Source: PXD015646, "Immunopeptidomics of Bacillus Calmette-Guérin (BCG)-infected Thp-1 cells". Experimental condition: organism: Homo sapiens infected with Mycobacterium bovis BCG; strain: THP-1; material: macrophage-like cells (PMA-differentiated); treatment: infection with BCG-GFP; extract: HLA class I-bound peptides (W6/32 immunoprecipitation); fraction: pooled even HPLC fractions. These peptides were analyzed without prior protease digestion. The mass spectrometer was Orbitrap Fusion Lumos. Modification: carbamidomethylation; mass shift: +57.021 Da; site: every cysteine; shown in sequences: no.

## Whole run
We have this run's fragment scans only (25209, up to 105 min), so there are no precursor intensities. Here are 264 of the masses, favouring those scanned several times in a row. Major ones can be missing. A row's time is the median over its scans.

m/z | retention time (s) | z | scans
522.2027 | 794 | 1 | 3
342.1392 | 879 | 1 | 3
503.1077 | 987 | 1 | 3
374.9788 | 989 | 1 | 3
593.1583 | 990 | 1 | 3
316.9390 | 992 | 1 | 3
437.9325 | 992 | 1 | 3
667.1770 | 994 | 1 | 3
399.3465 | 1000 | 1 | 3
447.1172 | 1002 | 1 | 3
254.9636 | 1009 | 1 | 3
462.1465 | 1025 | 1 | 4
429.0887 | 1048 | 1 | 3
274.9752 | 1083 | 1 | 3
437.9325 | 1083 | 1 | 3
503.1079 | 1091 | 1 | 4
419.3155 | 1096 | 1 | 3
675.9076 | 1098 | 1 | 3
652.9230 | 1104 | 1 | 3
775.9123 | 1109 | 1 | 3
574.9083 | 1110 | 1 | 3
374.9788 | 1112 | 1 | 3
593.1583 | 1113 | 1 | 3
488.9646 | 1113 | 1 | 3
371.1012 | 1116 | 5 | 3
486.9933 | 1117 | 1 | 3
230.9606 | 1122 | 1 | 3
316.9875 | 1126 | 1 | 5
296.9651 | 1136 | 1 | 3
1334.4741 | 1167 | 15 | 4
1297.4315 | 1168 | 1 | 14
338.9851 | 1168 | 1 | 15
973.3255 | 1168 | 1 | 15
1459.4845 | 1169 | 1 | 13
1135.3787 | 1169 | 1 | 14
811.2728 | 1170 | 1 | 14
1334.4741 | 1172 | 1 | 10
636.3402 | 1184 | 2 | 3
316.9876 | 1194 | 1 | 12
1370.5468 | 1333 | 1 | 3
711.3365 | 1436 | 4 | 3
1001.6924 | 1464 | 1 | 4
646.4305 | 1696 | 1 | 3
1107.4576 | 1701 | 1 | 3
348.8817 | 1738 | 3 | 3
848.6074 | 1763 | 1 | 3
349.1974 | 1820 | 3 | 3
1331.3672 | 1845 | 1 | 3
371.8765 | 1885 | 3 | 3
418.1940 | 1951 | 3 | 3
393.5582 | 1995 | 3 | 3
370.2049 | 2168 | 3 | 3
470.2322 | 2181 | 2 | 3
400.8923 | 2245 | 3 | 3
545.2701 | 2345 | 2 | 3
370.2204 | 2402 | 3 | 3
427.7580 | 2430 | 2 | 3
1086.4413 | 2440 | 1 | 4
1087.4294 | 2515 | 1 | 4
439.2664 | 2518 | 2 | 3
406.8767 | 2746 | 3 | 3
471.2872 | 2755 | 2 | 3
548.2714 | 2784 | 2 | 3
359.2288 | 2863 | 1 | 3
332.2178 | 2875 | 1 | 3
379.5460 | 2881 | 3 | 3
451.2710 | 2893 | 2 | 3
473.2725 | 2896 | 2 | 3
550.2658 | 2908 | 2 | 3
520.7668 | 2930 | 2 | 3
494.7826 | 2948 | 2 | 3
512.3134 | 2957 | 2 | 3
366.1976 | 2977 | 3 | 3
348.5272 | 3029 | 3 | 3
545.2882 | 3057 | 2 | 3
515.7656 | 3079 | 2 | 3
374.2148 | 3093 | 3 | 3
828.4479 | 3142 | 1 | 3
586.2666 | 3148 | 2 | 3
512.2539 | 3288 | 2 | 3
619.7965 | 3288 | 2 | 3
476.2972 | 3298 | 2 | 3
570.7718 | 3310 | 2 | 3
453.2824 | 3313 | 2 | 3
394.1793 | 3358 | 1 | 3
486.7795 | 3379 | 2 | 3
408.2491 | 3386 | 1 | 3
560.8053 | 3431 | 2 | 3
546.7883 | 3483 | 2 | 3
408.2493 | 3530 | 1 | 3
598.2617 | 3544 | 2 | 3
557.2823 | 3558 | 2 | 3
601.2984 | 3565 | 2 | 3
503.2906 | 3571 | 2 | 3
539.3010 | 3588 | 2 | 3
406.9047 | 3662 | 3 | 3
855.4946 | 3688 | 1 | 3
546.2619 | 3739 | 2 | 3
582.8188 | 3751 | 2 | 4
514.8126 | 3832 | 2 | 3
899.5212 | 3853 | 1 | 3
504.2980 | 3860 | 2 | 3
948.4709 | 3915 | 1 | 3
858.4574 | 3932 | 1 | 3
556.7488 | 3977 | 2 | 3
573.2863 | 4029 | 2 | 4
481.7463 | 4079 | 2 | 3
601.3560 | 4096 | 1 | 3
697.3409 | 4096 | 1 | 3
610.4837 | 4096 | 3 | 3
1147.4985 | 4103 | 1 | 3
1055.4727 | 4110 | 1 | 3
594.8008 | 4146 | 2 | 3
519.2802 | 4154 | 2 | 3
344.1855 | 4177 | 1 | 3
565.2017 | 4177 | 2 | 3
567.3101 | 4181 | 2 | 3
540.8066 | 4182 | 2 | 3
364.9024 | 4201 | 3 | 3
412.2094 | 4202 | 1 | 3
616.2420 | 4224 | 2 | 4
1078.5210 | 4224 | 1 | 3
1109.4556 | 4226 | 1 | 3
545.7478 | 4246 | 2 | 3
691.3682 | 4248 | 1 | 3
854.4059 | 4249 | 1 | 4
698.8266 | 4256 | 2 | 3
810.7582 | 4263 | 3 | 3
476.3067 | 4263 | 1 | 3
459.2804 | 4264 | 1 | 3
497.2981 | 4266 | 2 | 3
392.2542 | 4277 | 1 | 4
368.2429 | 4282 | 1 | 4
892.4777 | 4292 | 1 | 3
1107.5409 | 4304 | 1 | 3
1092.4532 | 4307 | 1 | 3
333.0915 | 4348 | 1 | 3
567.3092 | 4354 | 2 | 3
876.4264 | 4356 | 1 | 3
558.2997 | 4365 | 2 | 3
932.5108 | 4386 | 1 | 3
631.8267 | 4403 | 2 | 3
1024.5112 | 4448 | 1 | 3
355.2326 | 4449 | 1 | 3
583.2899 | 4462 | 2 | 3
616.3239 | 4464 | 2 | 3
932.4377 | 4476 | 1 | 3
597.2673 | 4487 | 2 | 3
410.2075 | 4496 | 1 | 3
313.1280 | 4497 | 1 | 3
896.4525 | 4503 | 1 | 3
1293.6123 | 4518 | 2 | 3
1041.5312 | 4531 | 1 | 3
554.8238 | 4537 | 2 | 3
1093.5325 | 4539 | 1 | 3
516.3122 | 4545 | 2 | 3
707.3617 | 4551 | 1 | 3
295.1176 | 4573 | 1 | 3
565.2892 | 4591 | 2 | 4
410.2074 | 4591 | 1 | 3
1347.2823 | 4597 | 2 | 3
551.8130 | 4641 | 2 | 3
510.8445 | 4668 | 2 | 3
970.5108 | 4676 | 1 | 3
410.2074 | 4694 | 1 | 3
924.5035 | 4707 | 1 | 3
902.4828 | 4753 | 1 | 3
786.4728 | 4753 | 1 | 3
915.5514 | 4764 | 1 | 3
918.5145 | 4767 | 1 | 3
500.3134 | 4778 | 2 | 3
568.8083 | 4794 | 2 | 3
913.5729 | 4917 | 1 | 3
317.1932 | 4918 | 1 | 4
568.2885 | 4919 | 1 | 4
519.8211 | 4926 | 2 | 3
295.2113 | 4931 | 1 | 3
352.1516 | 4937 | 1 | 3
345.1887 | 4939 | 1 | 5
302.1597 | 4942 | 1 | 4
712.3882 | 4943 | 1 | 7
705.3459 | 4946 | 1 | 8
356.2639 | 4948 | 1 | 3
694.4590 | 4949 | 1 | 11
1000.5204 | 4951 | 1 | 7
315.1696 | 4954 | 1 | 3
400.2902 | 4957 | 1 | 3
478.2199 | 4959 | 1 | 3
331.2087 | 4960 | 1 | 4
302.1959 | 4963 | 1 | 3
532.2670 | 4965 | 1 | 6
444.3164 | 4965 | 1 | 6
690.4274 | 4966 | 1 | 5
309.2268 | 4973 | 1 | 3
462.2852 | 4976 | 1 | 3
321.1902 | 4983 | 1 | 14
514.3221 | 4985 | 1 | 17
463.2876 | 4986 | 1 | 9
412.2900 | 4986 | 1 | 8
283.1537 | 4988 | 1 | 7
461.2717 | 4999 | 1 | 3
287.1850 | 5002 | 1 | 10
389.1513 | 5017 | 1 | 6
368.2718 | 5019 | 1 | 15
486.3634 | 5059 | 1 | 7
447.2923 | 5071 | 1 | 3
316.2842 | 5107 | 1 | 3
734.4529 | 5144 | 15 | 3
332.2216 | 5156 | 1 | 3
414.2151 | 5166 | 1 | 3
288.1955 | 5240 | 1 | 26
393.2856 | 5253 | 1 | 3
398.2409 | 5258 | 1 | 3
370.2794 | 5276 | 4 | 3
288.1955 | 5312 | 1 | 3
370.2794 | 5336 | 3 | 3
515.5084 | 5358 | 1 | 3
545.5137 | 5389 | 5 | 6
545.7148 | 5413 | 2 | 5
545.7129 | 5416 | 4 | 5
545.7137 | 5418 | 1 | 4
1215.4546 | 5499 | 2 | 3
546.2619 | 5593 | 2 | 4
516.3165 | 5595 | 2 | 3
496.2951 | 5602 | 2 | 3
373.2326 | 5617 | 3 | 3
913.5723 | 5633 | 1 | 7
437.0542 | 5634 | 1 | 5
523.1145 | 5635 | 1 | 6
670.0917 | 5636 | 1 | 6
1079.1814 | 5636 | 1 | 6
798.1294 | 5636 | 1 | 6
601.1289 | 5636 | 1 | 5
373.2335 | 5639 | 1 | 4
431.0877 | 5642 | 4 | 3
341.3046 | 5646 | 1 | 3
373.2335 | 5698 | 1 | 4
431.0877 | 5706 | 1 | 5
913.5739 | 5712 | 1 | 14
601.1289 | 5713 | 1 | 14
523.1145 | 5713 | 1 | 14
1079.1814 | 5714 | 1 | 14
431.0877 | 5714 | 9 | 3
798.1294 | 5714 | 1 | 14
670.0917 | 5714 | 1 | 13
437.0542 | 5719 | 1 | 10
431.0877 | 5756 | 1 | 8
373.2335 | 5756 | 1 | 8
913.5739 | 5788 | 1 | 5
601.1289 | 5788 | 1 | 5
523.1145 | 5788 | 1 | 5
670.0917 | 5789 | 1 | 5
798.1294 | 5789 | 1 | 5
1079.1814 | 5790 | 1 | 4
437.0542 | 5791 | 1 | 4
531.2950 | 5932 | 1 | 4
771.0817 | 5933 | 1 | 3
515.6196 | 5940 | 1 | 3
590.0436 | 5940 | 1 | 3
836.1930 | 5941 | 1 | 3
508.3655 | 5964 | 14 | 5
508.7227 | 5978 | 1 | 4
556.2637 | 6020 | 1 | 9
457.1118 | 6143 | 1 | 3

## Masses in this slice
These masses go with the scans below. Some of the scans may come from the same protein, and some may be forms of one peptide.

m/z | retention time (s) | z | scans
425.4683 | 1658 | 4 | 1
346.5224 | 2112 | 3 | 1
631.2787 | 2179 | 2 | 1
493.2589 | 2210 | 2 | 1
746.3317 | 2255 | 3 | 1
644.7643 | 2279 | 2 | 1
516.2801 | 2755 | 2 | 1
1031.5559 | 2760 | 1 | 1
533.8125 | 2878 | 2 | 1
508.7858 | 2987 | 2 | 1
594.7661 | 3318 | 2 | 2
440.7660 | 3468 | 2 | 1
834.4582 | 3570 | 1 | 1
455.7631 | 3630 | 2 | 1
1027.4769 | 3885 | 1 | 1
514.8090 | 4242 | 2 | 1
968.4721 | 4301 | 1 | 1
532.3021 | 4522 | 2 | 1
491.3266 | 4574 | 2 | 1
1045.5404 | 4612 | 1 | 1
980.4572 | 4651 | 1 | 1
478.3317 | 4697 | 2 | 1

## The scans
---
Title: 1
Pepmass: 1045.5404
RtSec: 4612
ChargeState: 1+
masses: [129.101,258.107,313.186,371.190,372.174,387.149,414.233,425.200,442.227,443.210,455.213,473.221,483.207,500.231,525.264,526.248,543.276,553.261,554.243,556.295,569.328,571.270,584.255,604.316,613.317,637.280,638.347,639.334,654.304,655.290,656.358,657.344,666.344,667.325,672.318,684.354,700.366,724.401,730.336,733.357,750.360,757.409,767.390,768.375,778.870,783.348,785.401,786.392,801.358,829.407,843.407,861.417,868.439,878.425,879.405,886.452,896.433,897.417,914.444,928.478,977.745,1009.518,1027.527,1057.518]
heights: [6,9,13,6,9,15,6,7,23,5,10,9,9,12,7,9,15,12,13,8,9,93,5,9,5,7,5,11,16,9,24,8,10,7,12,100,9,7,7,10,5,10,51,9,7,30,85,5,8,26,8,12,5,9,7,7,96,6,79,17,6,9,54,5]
Explained peaks:
604.32 → y5
733.36 → y6 +E
861.42 → y7 +Q
313.19 → b3 +ALQ
442.23 → b4 +E
571.27 → b5 +E
684.35 → b6 +L
785.40 → b7 +T
914.44 → b8 +E
843.41 → y7-18
425.20 → b4-17
553.26 → b5-18
554.24 → b5-17
666.34 → b6-18
667.33 → b6-17
767.39 → b7-18
768.38 → b7-17
896.43 → b8-18
897.42 → b8-17
414.23 → a4
543.28 → a5
656.36 → a6
757.41 → a7
886.45 → a8
1027.53 → precursor-18
258.11 → int(QE)
371.19 → int(LQE)
372.17 → int(EEL)
387.15 → int(QEE)
473.22 → int(EELT)
500.23 → int(LQEE)
Best candidate: ALQEELTEL
Estimated confidence: 99%
Protein: Centrosomal protein of 152 kDa (CEP152, O94986, Homo sapiens)

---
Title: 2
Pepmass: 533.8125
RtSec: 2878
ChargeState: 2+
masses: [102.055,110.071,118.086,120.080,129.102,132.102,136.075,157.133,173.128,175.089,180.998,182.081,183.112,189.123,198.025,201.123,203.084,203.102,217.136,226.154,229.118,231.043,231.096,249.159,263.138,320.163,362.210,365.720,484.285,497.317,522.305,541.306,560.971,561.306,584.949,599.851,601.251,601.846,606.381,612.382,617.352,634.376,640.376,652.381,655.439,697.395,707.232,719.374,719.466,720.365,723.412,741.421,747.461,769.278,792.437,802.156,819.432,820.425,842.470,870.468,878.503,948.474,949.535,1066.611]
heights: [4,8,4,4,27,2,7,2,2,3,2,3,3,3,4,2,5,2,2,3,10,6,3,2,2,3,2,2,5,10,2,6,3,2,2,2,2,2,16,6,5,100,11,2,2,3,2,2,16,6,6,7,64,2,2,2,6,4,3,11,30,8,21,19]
Explained peaks:
118.09 → y1 +V
189.12 → y2 +A
320.16 → y3 +M
497.32 → b4
634.38 → b5 +H
747.46 → b6 +I
878.50 → b7 +M
949.54 → b8 +A
617.35 → b5-17
365.72 → b6-17^2
606.38 → a5
719.47 → a6
1066.61 → precursor
175.09 → int(MA-28)
203.08 → int(MA)
110.07 → imm(H)
Best candidate: RLLNHIMAV
Estimated confidence: 98%
Protein: NADH dehydrogenase [ubiquinone] iron-sulfur protein 2, mitochondrial (NDUFS2, O75306, Homo sapiens)

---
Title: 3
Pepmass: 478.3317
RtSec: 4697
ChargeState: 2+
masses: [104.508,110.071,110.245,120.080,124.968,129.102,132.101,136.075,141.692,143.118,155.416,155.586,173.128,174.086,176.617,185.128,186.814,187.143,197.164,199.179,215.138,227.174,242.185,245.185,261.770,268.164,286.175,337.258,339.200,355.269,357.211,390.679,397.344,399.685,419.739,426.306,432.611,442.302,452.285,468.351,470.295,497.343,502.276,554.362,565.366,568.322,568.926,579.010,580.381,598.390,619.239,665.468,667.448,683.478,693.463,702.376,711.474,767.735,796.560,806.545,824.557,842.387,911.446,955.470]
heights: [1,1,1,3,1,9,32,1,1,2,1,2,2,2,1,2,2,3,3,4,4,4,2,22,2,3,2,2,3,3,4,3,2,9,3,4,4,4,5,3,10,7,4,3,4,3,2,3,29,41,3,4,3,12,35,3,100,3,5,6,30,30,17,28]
Explained peaks:
132.10 → y1 +L
245.19 → y2 +L
242.19 → b2 +KL
355.27 → b3 +L
426.31 → b4 +A
497.34 → b5 +A
598.39 → b6 +T
711.47 → b7 +L
824.56 → b8 +L
227.17 → y2-18
337.26 → b3-18
580.38 → b6-18
693.46 → b7-18
806.55 → b8-18
683.48 → a7
796.56 → a8
185.13 → int(LA)
187.14 → int(TL-28)
215.14 → int(TL)
268.16 → int(ATL-18)
286.18 → int(ATL)
357.21 → int(LAAT)
Best candidate: KLLAATLLL
Estimated confidence: 99%
Protein: Tumor necrosis factor ligand superfamily member 13B (TNFSF13B, Q9Y275, Homo sapiens)

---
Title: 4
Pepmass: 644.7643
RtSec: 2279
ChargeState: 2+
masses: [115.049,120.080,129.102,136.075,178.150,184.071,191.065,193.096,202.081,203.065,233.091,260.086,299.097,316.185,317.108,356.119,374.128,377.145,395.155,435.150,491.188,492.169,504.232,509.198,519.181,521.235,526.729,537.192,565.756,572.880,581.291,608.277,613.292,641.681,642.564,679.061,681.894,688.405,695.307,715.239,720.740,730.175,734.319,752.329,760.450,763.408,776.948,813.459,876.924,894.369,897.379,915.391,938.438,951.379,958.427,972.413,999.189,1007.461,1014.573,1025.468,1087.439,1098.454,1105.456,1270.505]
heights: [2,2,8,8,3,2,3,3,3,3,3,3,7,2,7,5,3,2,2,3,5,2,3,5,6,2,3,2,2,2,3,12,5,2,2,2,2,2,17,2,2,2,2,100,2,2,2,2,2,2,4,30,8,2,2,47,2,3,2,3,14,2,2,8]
Explained peaks:
191.07 → y2 +GD
395.16 → y4 +GF
608.28 → y6 +GR
695.31 → y7 +S
752.33 → y8 +G
915.39 → y9 +Y
972.41 → y10 +G
1087.44 → y11 +D
115.05 → b2 +GG
202.08 → b3 +S
317.11 → b4 +D
374.13 → b5 +G
537.19 → b6 +Y
894.37 → b10
951.38 → b11 +G
1098.45 → b12 +F
377.15 → y4-18
734.32 → y8-18
897.38 → y9-18
184.07 → b3-18
299.10 → b4-18
356.12 → b5-18
519.18 → b6-18
509.20 → a6
203.07 → int(SD)
260.09 → int(GSD)
120.08 → imm(F)
136.08 → imm(Y)
Best candidate: GGSDGYGSGRGFGD
Estimated confidence: 99%
Protein: Heterogeneous nuclear ribonucleoproteins A2/B1 (HNRNPA2B1, P22626, Homo sapiens)

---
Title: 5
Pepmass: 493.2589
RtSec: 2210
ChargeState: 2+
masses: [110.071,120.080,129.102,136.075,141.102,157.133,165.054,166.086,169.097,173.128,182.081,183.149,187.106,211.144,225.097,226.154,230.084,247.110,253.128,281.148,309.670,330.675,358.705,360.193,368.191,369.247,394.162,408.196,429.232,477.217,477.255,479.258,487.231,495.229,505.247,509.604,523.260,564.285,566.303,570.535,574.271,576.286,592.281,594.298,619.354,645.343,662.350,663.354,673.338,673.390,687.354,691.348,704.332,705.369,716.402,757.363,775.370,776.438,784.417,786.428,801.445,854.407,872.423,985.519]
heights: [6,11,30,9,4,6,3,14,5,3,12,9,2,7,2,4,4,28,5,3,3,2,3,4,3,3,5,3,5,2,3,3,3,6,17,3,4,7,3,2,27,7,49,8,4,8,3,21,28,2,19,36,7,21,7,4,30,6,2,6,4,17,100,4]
Explained peaks:
182.08 → y1 +Y
281.15 → y2 +V
704.33 → y6
775.37 → y7 +A
872.42 → y8 +P
211.14 → b2 +LP
309.67 → b6^2
705.37 → b7 +S
487.23 → y4-18
757.36 → y7-18
854.41 → y8-18
687.35 → b7-18
786.43 → b8-18
183.15 → a2
141.10 → int(PA-28)
169.10 → int(PA)
187.11 → int(SV)
225.10 → int(HS)
368.19 → int(PAAQ)
408.20 → int(AAQH)
505.25 → int(PAAQH)
592.28 → int(PAAQHS)
110.07 → imm(H)
136.08 → imm(Y)
Best candidate: LPAAQHSVY
Estimated confidence: 99%
Protein: Maestro heat-like repeat-containing protein family member 1 (MROH1, Q8NDA8, Homo sapiens)

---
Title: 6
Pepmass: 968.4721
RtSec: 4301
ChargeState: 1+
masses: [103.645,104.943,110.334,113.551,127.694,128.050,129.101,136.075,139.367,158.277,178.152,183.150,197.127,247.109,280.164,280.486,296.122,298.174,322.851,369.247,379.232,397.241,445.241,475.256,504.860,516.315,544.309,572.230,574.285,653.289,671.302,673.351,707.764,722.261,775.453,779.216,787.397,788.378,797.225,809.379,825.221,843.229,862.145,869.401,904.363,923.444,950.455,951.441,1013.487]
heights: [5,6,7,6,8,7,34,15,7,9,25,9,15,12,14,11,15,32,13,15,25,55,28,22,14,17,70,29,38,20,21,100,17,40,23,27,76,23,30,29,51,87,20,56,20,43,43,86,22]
Explained peaks:
296.12 → y2 +NY
572.23 → y4 +FE
671.30 → y5 +V
869.40 → y7 +PT
197.13 → b2 +VP
298.17 → b3 +T
397.24 → b4 +V
544.31 → b5 +F
673.35 → b6 +E
787.40 → b7 +N
653.29 → y5-18
379.23 → b4-18
369.25 → a4
516.32 → a5
950.46 → precursor-18
951.44 → precursor-17
445.24 → int(PTVF)
574.29 → int(PTVFE)
136.08 → imm(Y)
Best candidate: VPTVFENY
Estimated confidence: 99%
Protein: Transforming protein RhoA (RHOA, P61586, Homo sapiens) (or a close relative)

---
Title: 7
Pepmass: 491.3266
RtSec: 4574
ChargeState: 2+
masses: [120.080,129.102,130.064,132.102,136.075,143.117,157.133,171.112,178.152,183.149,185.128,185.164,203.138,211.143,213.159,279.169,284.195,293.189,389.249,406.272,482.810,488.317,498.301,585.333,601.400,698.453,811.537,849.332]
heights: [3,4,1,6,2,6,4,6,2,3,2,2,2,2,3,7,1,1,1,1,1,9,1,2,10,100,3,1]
Explained peaks:
132.10 → y1 +L
389.25 → y3 +RT
488.32 → y4 +V
601.40 → y5 +L
698.45 → y6 +P
811.54 → y7 +L
406.27 → y7^2
171.11 → b2 +GL
284.20 → b3 +L
143.12 → a2
482.81 → precursor-17^2
183.15 → int(LP-28)
185.16 → int(LV-28)
211.14 → int(LP)
213.16 → int(LV)
Best candidate: GLLPLVRTL
Estimated confidence: 98%
Protein: B-cell lymphoma 3 protein (BCL3, P20749, Homo sapiens)

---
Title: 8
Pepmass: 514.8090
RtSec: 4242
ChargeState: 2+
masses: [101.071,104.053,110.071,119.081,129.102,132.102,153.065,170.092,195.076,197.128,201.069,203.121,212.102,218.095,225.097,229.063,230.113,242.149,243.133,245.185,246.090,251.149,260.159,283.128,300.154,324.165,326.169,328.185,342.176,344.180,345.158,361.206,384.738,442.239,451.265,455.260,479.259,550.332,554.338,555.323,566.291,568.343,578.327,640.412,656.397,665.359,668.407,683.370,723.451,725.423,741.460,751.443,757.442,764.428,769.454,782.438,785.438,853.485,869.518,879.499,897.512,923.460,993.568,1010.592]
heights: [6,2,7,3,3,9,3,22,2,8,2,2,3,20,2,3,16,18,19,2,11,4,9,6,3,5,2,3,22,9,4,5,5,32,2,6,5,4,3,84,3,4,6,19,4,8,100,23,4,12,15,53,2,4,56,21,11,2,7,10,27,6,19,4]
Explained peaks:
132.10 → y1 +L
260.16 → y2 +Q
361.21 → y3 +T
442.24 → b4
555.32 → b5 +I
668.41 → b6 +L
769.45 → b7 +T
897.51 → b8 +Q
242.15 → y2-18
243.13 → y2-17
344.18 → y3-17
751.44 → b7-18
879.50 → b8-18
640.41 → a6
741.46 → a7
869.52 → a8
212.10 → int(TQ-18)
230.11 → int(TQ)
300.15 → int(ADI)
101.07 → imm(Q)
Best candidate: RVADILTQL
Estimated confidence: 95%
Protein: Apoptosis inhibitor 5 (API5, Q9BZZ5, Homo sapiens)

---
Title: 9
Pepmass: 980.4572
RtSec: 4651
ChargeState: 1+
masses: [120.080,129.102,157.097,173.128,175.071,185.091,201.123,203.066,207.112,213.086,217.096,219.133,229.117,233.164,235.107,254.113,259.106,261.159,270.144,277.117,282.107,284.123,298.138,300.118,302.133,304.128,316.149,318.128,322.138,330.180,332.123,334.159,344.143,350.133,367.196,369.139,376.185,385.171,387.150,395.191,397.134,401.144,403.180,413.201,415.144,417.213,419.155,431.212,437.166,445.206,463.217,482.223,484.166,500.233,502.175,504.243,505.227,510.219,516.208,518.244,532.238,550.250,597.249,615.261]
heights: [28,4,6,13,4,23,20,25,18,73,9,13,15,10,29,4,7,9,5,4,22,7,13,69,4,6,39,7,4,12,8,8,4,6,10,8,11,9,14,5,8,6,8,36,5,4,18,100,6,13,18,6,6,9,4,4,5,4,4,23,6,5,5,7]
Explained peaks:
219.13 → y2 +SL
334.16 → y3 +D
431.21 → y4 +P
518.24 → y5 +S
235.11 → b2 +FS
463.22 → b4 +ID
550.25 → b5 +S
201.12 → y2-18
316.15 → y3-18
413.20 → y4-18
500.23 → y5-18
615.26 → y6-18
445.21 → b4-18
532.24 → b5-18
207.11 → a2
282.11 → int(DSP-18)
300.12 → int(DSP)
387.15 → int(SPDS)
403.18 → int(SIDS)
415.14 → int(DSPD)
120.08 → imm(F)
Best candidate: FSIDSPDSL
Estimated confidence: 99%
Protein: Transforming protein RhoA (RHOA, P61586, Homo sapiens) (or a close relative)

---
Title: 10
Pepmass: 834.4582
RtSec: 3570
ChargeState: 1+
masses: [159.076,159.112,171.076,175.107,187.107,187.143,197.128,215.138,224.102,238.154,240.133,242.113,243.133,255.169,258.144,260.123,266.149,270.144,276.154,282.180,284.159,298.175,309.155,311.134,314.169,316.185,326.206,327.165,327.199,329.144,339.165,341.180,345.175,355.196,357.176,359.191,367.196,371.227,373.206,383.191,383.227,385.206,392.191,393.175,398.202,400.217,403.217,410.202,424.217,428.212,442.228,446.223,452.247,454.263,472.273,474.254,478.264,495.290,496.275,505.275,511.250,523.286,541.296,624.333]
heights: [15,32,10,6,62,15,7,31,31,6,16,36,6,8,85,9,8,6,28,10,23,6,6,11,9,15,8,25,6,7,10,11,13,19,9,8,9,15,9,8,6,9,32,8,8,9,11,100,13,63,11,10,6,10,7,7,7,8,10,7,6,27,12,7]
Explained peaks:
175.11 → y2 +GV
276.15 → y3 +T
187.11 → b2 +SV
258.14 → b3 +A
345.18 → b4 +S
446.22 → b5 +T
371.23 → y4-18
472.27 → y5-18
327.17 → b4-18
428.21 → b5-18
541.30 → b6-18
159.11 → a2
242.11 → int(AST-18)
260.12 → int(AST)
298.18 → int(TIT-18)
316.19 → int(TIT)
359.19 → int(VAST)
373.21 → int(ASTI)
403.22 → int(STIT)
Best candidate: SVASTITGV
Estimated confidence: 99%
Protein: Perilipin-2 (PLIN2, Q99541, Homo sapiens)

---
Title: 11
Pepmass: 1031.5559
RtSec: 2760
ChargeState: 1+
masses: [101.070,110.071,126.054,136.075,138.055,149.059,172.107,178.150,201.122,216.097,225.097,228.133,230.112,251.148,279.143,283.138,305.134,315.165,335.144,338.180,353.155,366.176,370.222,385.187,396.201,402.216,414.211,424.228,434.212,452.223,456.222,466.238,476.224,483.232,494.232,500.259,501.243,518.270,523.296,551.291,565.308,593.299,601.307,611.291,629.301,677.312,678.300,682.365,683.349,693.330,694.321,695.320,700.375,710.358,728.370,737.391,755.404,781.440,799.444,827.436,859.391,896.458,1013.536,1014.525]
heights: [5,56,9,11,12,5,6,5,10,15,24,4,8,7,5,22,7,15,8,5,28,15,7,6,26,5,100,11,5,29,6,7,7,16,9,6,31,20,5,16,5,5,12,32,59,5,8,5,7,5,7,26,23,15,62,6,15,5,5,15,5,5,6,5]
Explained peaks:
755.40 → y7
414.21 → b3 +YLH
501.24 → b4 +S
629.30 → b5 +Q
728.37 → b6 +V
827.44 → b7 +V
737.39 → y7-18
483.23 → b4-18
611.29 → b5-18
710.36 → b6-18
896.46 → b8-18
601.31 → a5
700.38 → a6
799.44 → a7
1013.54 → precursor-18
1014.53 → precursor-17
216.10 → int(SQ)
225.10 → int(HS)
228.13 → int(QV)
251.15 → int(LH)
315.17 → int(SQV)
335.14 → int(HSQ-18)
338.18 → int(LHS)
353.16 → int(HSQ)
452.22 → int(HSQV)
466.24 → int(LHSQ)
101.07 → imm(Q)
110.07 → imm(H)
136.08 → imm(Y)
Best candidate: YLHSQVVSV
Estimated confidence: 99%
Protein: Antigen peptide transporter 2 (TAP2, Q03519, Homo sapiens)

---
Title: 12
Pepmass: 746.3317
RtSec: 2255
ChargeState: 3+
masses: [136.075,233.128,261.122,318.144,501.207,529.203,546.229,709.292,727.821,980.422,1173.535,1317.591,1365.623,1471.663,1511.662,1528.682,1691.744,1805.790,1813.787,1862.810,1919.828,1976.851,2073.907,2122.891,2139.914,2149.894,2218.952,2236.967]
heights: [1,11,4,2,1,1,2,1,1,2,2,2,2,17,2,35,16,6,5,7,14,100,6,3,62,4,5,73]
Explained peaks:
1173.54 → y12
1317.59 → y14 +GS
1471.66 → y16 +PG
1528.68 → y17 +G
1691.74 → y18 +Y
1805.79 → y19 +N
1862.81 → y20 +G
1919.83 → y21 +G
1976.85 → y22 +G
2139.91 → y23 +Y
261.12 → b2 +PY
318.14 → b3 +G
546.23 → b6 +GGN
709.29 → b7 +Y
727.82 → y16-17^2
1511.66 → y17-17
980.42 → y22-17^2
2122.89 → y23-17
529.20 → b6-17
233.13 → a2
2236.97 → precursor
136.08 → imm(Y)
Best candidate: PYGGGNYGPGGSGGSGGYGGRSRY
Estimated confidence: 90%
Protein: Heterogeneous nuclear ribonucleoproteins A2/B1 (HNRNPA2B1, P22626, Homo sapiens)

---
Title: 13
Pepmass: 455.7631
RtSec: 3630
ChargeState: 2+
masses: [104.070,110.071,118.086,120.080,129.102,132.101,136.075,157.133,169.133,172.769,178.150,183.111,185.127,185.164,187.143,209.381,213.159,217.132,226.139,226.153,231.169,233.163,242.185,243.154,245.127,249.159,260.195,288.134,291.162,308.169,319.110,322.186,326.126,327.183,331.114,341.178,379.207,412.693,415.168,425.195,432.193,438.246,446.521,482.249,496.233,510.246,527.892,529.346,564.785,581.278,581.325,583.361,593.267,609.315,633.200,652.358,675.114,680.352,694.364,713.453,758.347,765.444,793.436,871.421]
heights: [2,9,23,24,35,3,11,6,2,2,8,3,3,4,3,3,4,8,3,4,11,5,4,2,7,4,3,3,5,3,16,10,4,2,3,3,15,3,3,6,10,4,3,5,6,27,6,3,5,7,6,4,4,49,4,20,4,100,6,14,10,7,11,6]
Explained peaks:
118.09 → y1 +V
231.17 → y2 +L
185.13 → b2 +AL
322.19 → b3 +H
379.21 → b4 +G
510.25 → b5 +M
609.32 → b6 +V
680.35 → b7 +A
793.44 → b8 +L
213.16 → y2-18
157.13 → a2
482.25 → a5
652.36 → a7
765.44 → a8
288.13 → int(GMV)
308.17 → int(LHG)
326.13 → int(HGM)
425.20 → int(HGMV)
110.07 → imm(H)
Best candidate: ALHGMVALV
Estimated confidence: 99%
Protein: Focadhesin (FOCAD, Q5VW36, Homo sapiens)

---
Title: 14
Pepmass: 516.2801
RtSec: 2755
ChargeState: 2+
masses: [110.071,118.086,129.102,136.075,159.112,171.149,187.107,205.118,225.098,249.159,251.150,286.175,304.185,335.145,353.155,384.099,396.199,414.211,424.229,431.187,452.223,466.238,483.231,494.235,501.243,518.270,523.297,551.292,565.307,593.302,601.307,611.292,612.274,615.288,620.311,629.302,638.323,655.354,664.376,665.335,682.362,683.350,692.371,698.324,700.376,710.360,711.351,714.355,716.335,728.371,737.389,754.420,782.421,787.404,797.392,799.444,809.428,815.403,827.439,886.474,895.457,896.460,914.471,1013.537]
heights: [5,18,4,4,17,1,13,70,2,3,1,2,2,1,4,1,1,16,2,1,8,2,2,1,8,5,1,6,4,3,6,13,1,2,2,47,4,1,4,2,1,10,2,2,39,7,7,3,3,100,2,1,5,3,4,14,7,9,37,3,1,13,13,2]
Same neutral mass as scan 11, at another charge and at about the same time. Recurring here: that scan's b3, b4, b5, b6 and b7.
Explained peaks:
118.09 → y1 +V
205.12 → y2 +S
304.19 → y3 +V
414.21 → b3 +YLH
501.24 → b4 +S
629.30 → b5 +Q
728.37 → b6 +V
827.44 → b7 +V
914.47 → b8 +S
187.11 → y2-18
286.18 → y3-18
737.39 → y7-18
396.20 → b3-18
483.23 → b4-18
611.29 → b5-18
612.27 → b5-17
710.36 → b6-18
809.43 → b7-18
896.46 → b8-18
249.16 → a2
601.31 → a5
700.38 → a6
799.44 → a7
886.47 → a8
225.10 → int(HS)
251.15 → int(LH)
335.15 → int(HSQ-18)
353.16 → int(HSQ)
452.22 → int(HSQV)
466.24 → int(LHSQ)
110.07 → imm(H)
136.08 → imm(Y)
Best candidate: YLHSQVVSV
Estimated confidence: 99%
Protein: Antigen peptide transporter 2 (TAP2, Q03519, Homo sapiens)

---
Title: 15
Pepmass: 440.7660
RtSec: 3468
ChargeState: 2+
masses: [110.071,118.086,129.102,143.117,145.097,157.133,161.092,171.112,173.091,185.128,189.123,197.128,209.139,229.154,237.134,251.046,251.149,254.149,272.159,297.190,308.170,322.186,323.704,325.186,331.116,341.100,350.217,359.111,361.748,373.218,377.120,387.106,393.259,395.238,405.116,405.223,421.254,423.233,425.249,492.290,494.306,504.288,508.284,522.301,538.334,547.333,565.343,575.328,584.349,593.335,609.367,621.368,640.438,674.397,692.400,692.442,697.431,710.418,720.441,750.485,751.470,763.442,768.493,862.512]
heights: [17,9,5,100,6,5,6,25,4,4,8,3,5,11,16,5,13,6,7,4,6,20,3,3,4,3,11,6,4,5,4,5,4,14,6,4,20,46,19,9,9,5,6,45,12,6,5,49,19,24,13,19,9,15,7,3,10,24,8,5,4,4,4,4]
Explained peaks:
118.09 → y1 +V
189.12 → y2 +A
425.25 → y4 +HV
538.33 → y5 +L
609.37 → y6 +A
710.42 → y7 +T
171.11 → b2 +GL
272.16 → b3 +T
593.34 → b6 +ALH
692.40 → b7 +V
763.44 → b8 +A
254.15 → b3-18
325.19 → b4-18
575.33 → b6-18
674.40 → b7-18
373.22 → b8-18^2
143.12 → a2
565.34 → a6
145.10 → int(TA-28)
157.13 → int(AL-28)
173.09 → int(TA)
185.13 → int(AL)
209.14 → int(HV-28)
237.13 → int(HV)
251.15 → int(LH)
308.17 → int(HVA)
322.19 → int(ALH)
350.22 → int(LHV)
421.25 → int(ALHV)
423.23 → int(TALH)
110.07 → imm(H)
Best candidate: GLTALHVAV
Estimated confidence: 99%
Protein: B-cell lymphoma 3 protein (BCL3, P20749, Homo sapiens)

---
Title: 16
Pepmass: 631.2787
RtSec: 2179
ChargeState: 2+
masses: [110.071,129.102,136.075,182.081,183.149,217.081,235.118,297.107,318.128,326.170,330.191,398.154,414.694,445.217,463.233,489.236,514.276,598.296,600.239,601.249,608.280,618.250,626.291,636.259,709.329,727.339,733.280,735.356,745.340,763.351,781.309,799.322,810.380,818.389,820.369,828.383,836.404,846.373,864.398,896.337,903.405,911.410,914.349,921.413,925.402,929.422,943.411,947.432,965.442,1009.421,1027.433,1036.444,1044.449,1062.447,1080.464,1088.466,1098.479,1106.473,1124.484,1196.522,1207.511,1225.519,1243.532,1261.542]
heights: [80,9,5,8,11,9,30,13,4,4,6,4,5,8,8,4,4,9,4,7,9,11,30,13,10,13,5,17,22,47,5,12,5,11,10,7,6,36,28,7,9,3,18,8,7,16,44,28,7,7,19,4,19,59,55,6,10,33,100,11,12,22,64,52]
Explained peaks:
182.08 → y1 +Y
297.11 → y2 +D
398.15 → y3 +T
636.26 → y5 +HT
799.32 → y6 +Y
914.35 → y7 +D
1027.43 → y8 +I
1124.48 → y9 +P
235.12 → b2 +HP
463.23 → b4 +ID
626.29 → b5 +Y
763.35 → b6 +H
864.40 → b7 +T
965.44 → b8 +T
1080.46 → b9 +D
618.25 → y5-18
781.31 → y6-18
896.34 → y7-18
1009.42 → y8-18
1106.47 → y9-18
330.19 → b3-18
445.22 → b4-18
608.28 → b5-18
745.34 → b6-18
947.43 → b8-18
598.30 → a5
735.36 → a6
836.40 → a7
1261.54 → precursor
217.08 → int(TD)
318.13 → int(TTD)
326.17 → int(PID)
489.24 → int(PIDY)
727.34 → int(PIDYHT)
110.07 → imm(H)
136.08 → imm(Y)
Best candidate: HPIDYHTTDY
Estimated confidence: 99%
Protein: Synaptic vesicle membrane protein VAT-1 homolog (VAT1, Q99536, Homo sapiens)

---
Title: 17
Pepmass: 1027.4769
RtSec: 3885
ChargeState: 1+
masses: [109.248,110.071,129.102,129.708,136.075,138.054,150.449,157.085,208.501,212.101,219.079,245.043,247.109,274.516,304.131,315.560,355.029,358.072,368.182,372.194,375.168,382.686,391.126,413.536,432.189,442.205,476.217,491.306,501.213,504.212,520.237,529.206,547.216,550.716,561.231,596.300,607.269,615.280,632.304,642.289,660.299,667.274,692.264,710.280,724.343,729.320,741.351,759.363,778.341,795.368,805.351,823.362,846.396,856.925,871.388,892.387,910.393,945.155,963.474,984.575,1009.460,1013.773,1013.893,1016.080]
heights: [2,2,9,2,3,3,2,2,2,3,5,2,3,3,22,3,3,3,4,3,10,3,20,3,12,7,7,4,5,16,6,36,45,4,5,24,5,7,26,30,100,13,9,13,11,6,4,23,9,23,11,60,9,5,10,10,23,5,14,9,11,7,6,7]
Explained peaks:
368.18 → y3 +YSV
724.34 → y7
871.39 → y8 +M(ox)
304.13 → b3 +GVM(ox)
375.17 → b4 +A
432.19 → b5 +G
547.22 → b6 +D
660.30 → b7 +I
823.36 → b8 +Y
910.39 → b9 +S
529.21 → b6-18
596.30 → b7-64
642.29 → b7-18
759.36 → b8-64
805.35 → b8-18
846.40 → b9-64
892.39 → b9-18
129.10 → a2
632.30 → a7
795.37 → a8
963.47 → precursor-64
1009.46 → precursor-18
219.08 → int(M(ox)A)
247.11 → int(VM(ox))
391.13 → int(M(ox)AGD)
136.08 → imm(Y)
Best candidate: GVM(ox)AGDIYSV
Estimated confidence: 99%
Protein: Perilipin-2 (PLIN2, Q99541, Homo sapiens)

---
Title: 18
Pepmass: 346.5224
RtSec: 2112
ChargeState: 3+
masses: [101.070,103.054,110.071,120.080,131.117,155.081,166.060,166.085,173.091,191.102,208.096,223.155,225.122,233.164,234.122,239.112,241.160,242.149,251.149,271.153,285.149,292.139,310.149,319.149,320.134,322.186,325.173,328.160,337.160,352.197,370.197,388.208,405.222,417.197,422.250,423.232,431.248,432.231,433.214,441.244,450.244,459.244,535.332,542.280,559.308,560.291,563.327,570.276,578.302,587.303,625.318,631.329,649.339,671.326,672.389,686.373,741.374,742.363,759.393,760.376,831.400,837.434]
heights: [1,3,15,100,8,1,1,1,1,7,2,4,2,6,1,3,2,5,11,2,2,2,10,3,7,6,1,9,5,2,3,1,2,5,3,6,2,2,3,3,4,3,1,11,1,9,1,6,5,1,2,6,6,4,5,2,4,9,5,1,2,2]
Explained peaks:
191.10 → y2 +TA
328.16 → y3 +H
441.24 → y4 +L
578.30 → y5 +H
649.34 → y6 +A
325.17 → y6^2
173.09 → y2-18
310.15 → y3-18
423.23 → y4-18
560.29 → y5-18
631.33 → y6-18
759.39 → y7-18
760.38 → y7-17
233.16 → a2
223.16 → int(HL-28)
239.11 → int(HT)
242.15 → int(LQ)
251.15 → int(HL)
322.19 → int(AHL)
337.16 → int(QAH)
352.20 → int(LHT)
388.21 → int(HLH)
450.24 → int(LQAH)
459.24 → int(AHLH)
101.07 → imm(Q)
110.07 → imm(H)
120.08 → imm(F)
Best candidate: FLQAHLHTA
Estimated confidence: 99%
Protein: E3 ubiquitin-protein ligase RNF213 (RNF213, Q63HN8, Homo sapiens)

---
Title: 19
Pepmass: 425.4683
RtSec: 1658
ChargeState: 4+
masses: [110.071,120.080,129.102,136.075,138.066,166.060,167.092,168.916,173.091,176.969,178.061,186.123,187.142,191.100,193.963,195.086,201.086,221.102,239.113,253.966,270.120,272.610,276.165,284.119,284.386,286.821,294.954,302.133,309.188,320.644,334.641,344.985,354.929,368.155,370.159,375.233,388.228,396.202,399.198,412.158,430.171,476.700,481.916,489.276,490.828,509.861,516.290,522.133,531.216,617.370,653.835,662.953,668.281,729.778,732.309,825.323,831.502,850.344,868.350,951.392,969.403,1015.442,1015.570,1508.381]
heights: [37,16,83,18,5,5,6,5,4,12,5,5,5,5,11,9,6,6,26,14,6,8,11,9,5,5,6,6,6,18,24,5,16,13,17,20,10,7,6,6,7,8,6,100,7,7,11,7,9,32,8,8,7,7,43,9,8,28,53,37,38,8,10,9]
Explained peaks:
276.17 → y2 +RT
375.23 → y3 +V
489.28 → y4 +N
617.37 → y5 +K
309.19 → y5^2
831.50 → y7 +TI
516.29 → y9^2 +AE
239.11 → b2 +TH
368.16 → b3 +E
531.22 → b4 +Y
668.28 → b5 +H
334.64 → b5^2
370.16 → b6^2 +A
868.35 → b7 +E
969.40 → b8 +T
221.10 → b2-18
850.34 → b7-18
951.39 → b8-18
173.09 → int(AE-28)
201.09 → int(AE)
302.13 → int(AET)
412.16 → int(HEY-18)
430.17 → int(HEY)
110.07 → imm(H)
136.08 → imm(Y)
Best candidate: THEYHAETIKNVRT
Estimated confidence: 99%
Protein: Pyruvate kinase PKM (PKM, P14618, Homo sapiens)

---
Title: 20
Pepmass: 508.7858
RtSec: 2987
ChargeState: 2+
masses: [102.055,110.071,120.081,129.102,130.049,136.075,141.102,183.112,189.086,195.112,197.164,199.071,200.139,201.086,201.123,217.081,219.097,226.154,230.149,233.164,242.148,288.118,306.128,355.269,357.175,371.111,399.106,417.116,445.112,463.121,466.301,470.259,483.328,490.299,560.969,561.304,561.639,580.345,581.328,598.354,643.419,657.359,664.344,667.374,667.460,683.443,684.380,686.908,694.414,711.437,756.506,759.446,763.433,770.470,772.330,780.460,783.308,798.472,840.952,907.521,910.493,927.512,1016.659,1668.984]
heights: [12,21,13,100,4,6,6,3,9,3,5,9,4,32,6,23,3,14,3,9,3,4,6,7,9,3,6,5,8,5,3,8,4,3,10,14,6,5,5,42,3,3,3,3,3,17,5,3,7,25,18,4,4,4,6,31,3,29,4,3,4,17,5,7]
Explained peaks:
219.10 → y2 +EA
306.13 → y3 +S
355.27 → b3 +KLL
483.33 → b4 +Q
598.35 → b5 +D
711.44 → b6 +I
798.47 → b7 +S
927.51 → b8 +E
201.09 → y2-18
288.12 → y3-18
466.30 → b4-17
233.16 → b4-18^2
580.35 → b5-18
581.33 → b5-17
694.41 → b6-17
780.46 → b7-18
910.49 → b8-17
683.44 → a6
770.47 → a7
357.18 → int(LQD)
470.26 → int(LLQD)
102.06 → imm(E)
Best candidate: KLLQDISEA
Estimated confidence: 99%
Protein: E3 ubiquitin-protein ligase RNF213 (RNF213, Q63HN8, Homo sapiens)

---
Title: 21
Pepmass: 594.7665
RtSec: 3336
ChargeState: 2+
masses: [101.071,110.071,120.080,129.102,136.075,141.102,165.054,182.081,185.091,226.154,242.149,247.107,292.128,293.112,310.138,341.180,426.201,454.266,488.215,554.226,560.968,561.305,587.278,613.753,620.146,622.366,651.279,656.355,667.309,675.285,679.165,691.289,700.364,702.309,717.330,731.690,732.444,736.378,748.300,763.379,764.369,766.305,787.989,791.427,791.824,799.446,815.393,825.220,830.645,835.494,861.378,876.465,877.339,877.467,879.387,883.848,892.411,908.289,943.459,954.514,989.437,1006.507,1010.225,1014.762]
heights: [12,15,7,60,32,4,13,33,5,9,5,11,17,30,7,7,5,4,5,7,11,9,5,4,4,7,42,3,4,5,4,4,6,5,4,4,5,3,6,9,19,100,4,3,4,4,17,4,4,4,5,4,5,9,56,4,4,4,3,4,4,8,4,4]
Explained peaks:
182.08 → y1 +Y
310.14 → y2 +Q
341.18 → b3 +DPK
488.22 → b4 +M(ox)
651.28 → b5 +Y
766.31 → b6 +D
879.39 → b7 +L
292.13 → y2-18
293.11 → y2-17
587.28 → b5-64
702.31 → b6-64
748.30 → b6-18
815.39 → b7-64
861.38 → b7-18
989.44 → b8-18
185.09 → a2
226.15 → int(PK)
242.15 → int(LQ)
554.23 → int(KM(ox)YD)
101.07 → imm(Q)
136.08 → imm(Y)
Best candidate: DPKM(ox)YDLQY
Estimated confidence: 99%
Protein: E3 SUMO-protein ligase CBX4 (CBX4, O00257, Homo sapiens)

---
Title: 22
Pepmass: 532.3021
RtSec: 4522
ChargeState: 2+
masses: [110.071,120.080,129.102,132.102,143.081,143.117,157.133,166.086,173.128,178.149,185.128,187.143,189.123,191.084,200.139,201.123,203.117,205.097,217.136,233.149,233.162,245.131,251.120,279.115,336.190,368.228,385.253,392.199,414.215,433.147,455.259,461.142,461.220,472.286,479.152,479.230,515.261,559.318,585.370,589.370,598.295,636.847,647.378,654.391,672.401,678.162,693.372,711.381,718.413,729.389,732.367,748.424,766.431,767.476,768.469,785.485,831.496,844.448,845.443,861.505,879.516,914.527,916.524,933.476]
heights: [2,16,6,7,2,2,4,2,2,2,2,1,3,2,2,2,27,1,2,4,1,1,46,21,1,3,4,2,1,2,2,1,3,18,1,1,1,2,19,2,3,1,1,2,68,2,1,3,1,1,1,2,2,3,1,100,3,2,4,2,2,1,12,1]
Explained peaks:
132.10 → y1 +L
385.25 → y3 +PR
472.29 → y4 +S
585.37 → y5 +I
672.40 → y6 +S
785.49 → y7 +L
916.52 → y8 +M
279.12 → b2 +FM
392.20 → b3 +L
479.23 → b4 +S
368.23 → y3-17
455.26 → y4-17
654.39 → y6-18
767.48 → y7-18
461.22 → b4-18
251.12 → a2
173.13 → int(LS-28)
201.12 → int(LS)
217.14 → int(ML-28)
245.13 → int(ML)
120.08 → imm(F)
Best candidate: FMLSISPRL
Estimated confidence: 99%
Protein: Antigen peptide transporter 2 (TAP2, Q03519, Homo sapiens)

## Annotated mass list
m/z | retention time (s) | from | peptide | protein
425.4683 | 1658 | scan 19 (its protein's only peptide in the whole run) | THEYHAETIKNVRT | PKM (rests on one peptide)
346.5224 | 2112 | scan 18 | FLQAHLHTA | RNF213
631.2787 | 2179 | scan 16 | HPIDYHTTDY | VAT1
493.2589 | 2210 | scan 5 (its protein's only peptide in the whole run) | LPAAQHSVY | MROH1 (rests on one peptide)
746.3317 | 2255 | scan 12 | PYGGGNYGPGGSGGSGGYGGRSRY | HNRNPA2B1
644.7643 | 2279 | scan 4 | GGSDGYGSGRGFGD | HNRNPA2B1
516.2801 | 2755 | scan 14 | YLHSQVVSV | TAP2
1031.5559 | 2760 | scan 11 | YLHSQVVSV | TAP2
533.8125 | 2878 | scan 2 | RLLNHIMAV | NDUFS2
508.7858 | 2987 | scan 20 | KLLQDISEA | RNF213
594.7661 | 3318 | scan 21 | DPKM(ox)YDLQY | CBX4
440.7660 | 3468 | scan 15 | GLTALHVAV | BCL3
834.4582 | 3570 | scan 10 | SVASTITGV | PLIN2
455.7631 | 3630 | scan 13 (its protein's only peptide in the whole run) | ALHGMVALV | FOCAD (rests on one peptide)
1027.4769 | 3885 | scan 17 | GVM(ox)AGDIYSV | PLIN2
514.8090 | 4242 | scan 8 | RVADILTQL | API5
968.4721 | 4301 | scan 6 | VPTVFENY | RHOA (or a close relative)
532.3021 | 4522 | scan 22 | FMLSISPRL | TAP2
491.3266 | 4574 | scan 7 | GLLPLVRTL | BCL3
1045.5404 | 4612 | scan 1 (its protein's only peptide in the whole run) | ALQEELTEL | CEP152 (rests on one peptide)
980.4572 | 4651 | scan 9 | FSIDSPDSL | RHOA (or a close relative)
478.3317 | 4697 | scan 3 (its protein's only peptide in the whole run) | KLLAATLLL | TNFSF13B (rests on one peptide)

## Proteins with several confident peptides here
- Scans 4 and 12: 2 peptides of Heterogeneous nuclear ribonucleoproteins A2/B1 (HNRNPA2B1, P22626, Homo sapiens). These scans cover residues 229-242 and 330-353 of its 353 residues.
- Scans 6 and 9: 2 peptides of Transforming protein RhoA (RHOA, P61586, Homo sapiens). These scans cover residues 35-42 and 84-92 of its 193 residues. Each could also come from a close relative.
- Scans 7 and 15: 2 peptides of B-cell lymphoma 3 protein (BCL3, P20749, Homo sapiens). These scans cover residues 242-250 and 320-328 of its 454 residues.
- Scans 10 and 17: 2 peptides of Perilipin-2 (PLIN2, Q99541, Homo sapiens). These scans cover residues 129-137 and 347-356 of its 437 residues.
- Scans 11, 14 and 22: 2 peptides of Antigen peptide transporter 2 (TAP2, Q03519, Homo sapiens). These scans cover residues 284-292 and 541-549 of its 686 residues.
- Scans 18 and 20: 2 peptides of E3 ubiquitin-protein ligase RNF213 (RNF213, Q63HN8, Homo sapiens). These scans cover residues 1405-1413 and 3299-3307 of its 5207 residues.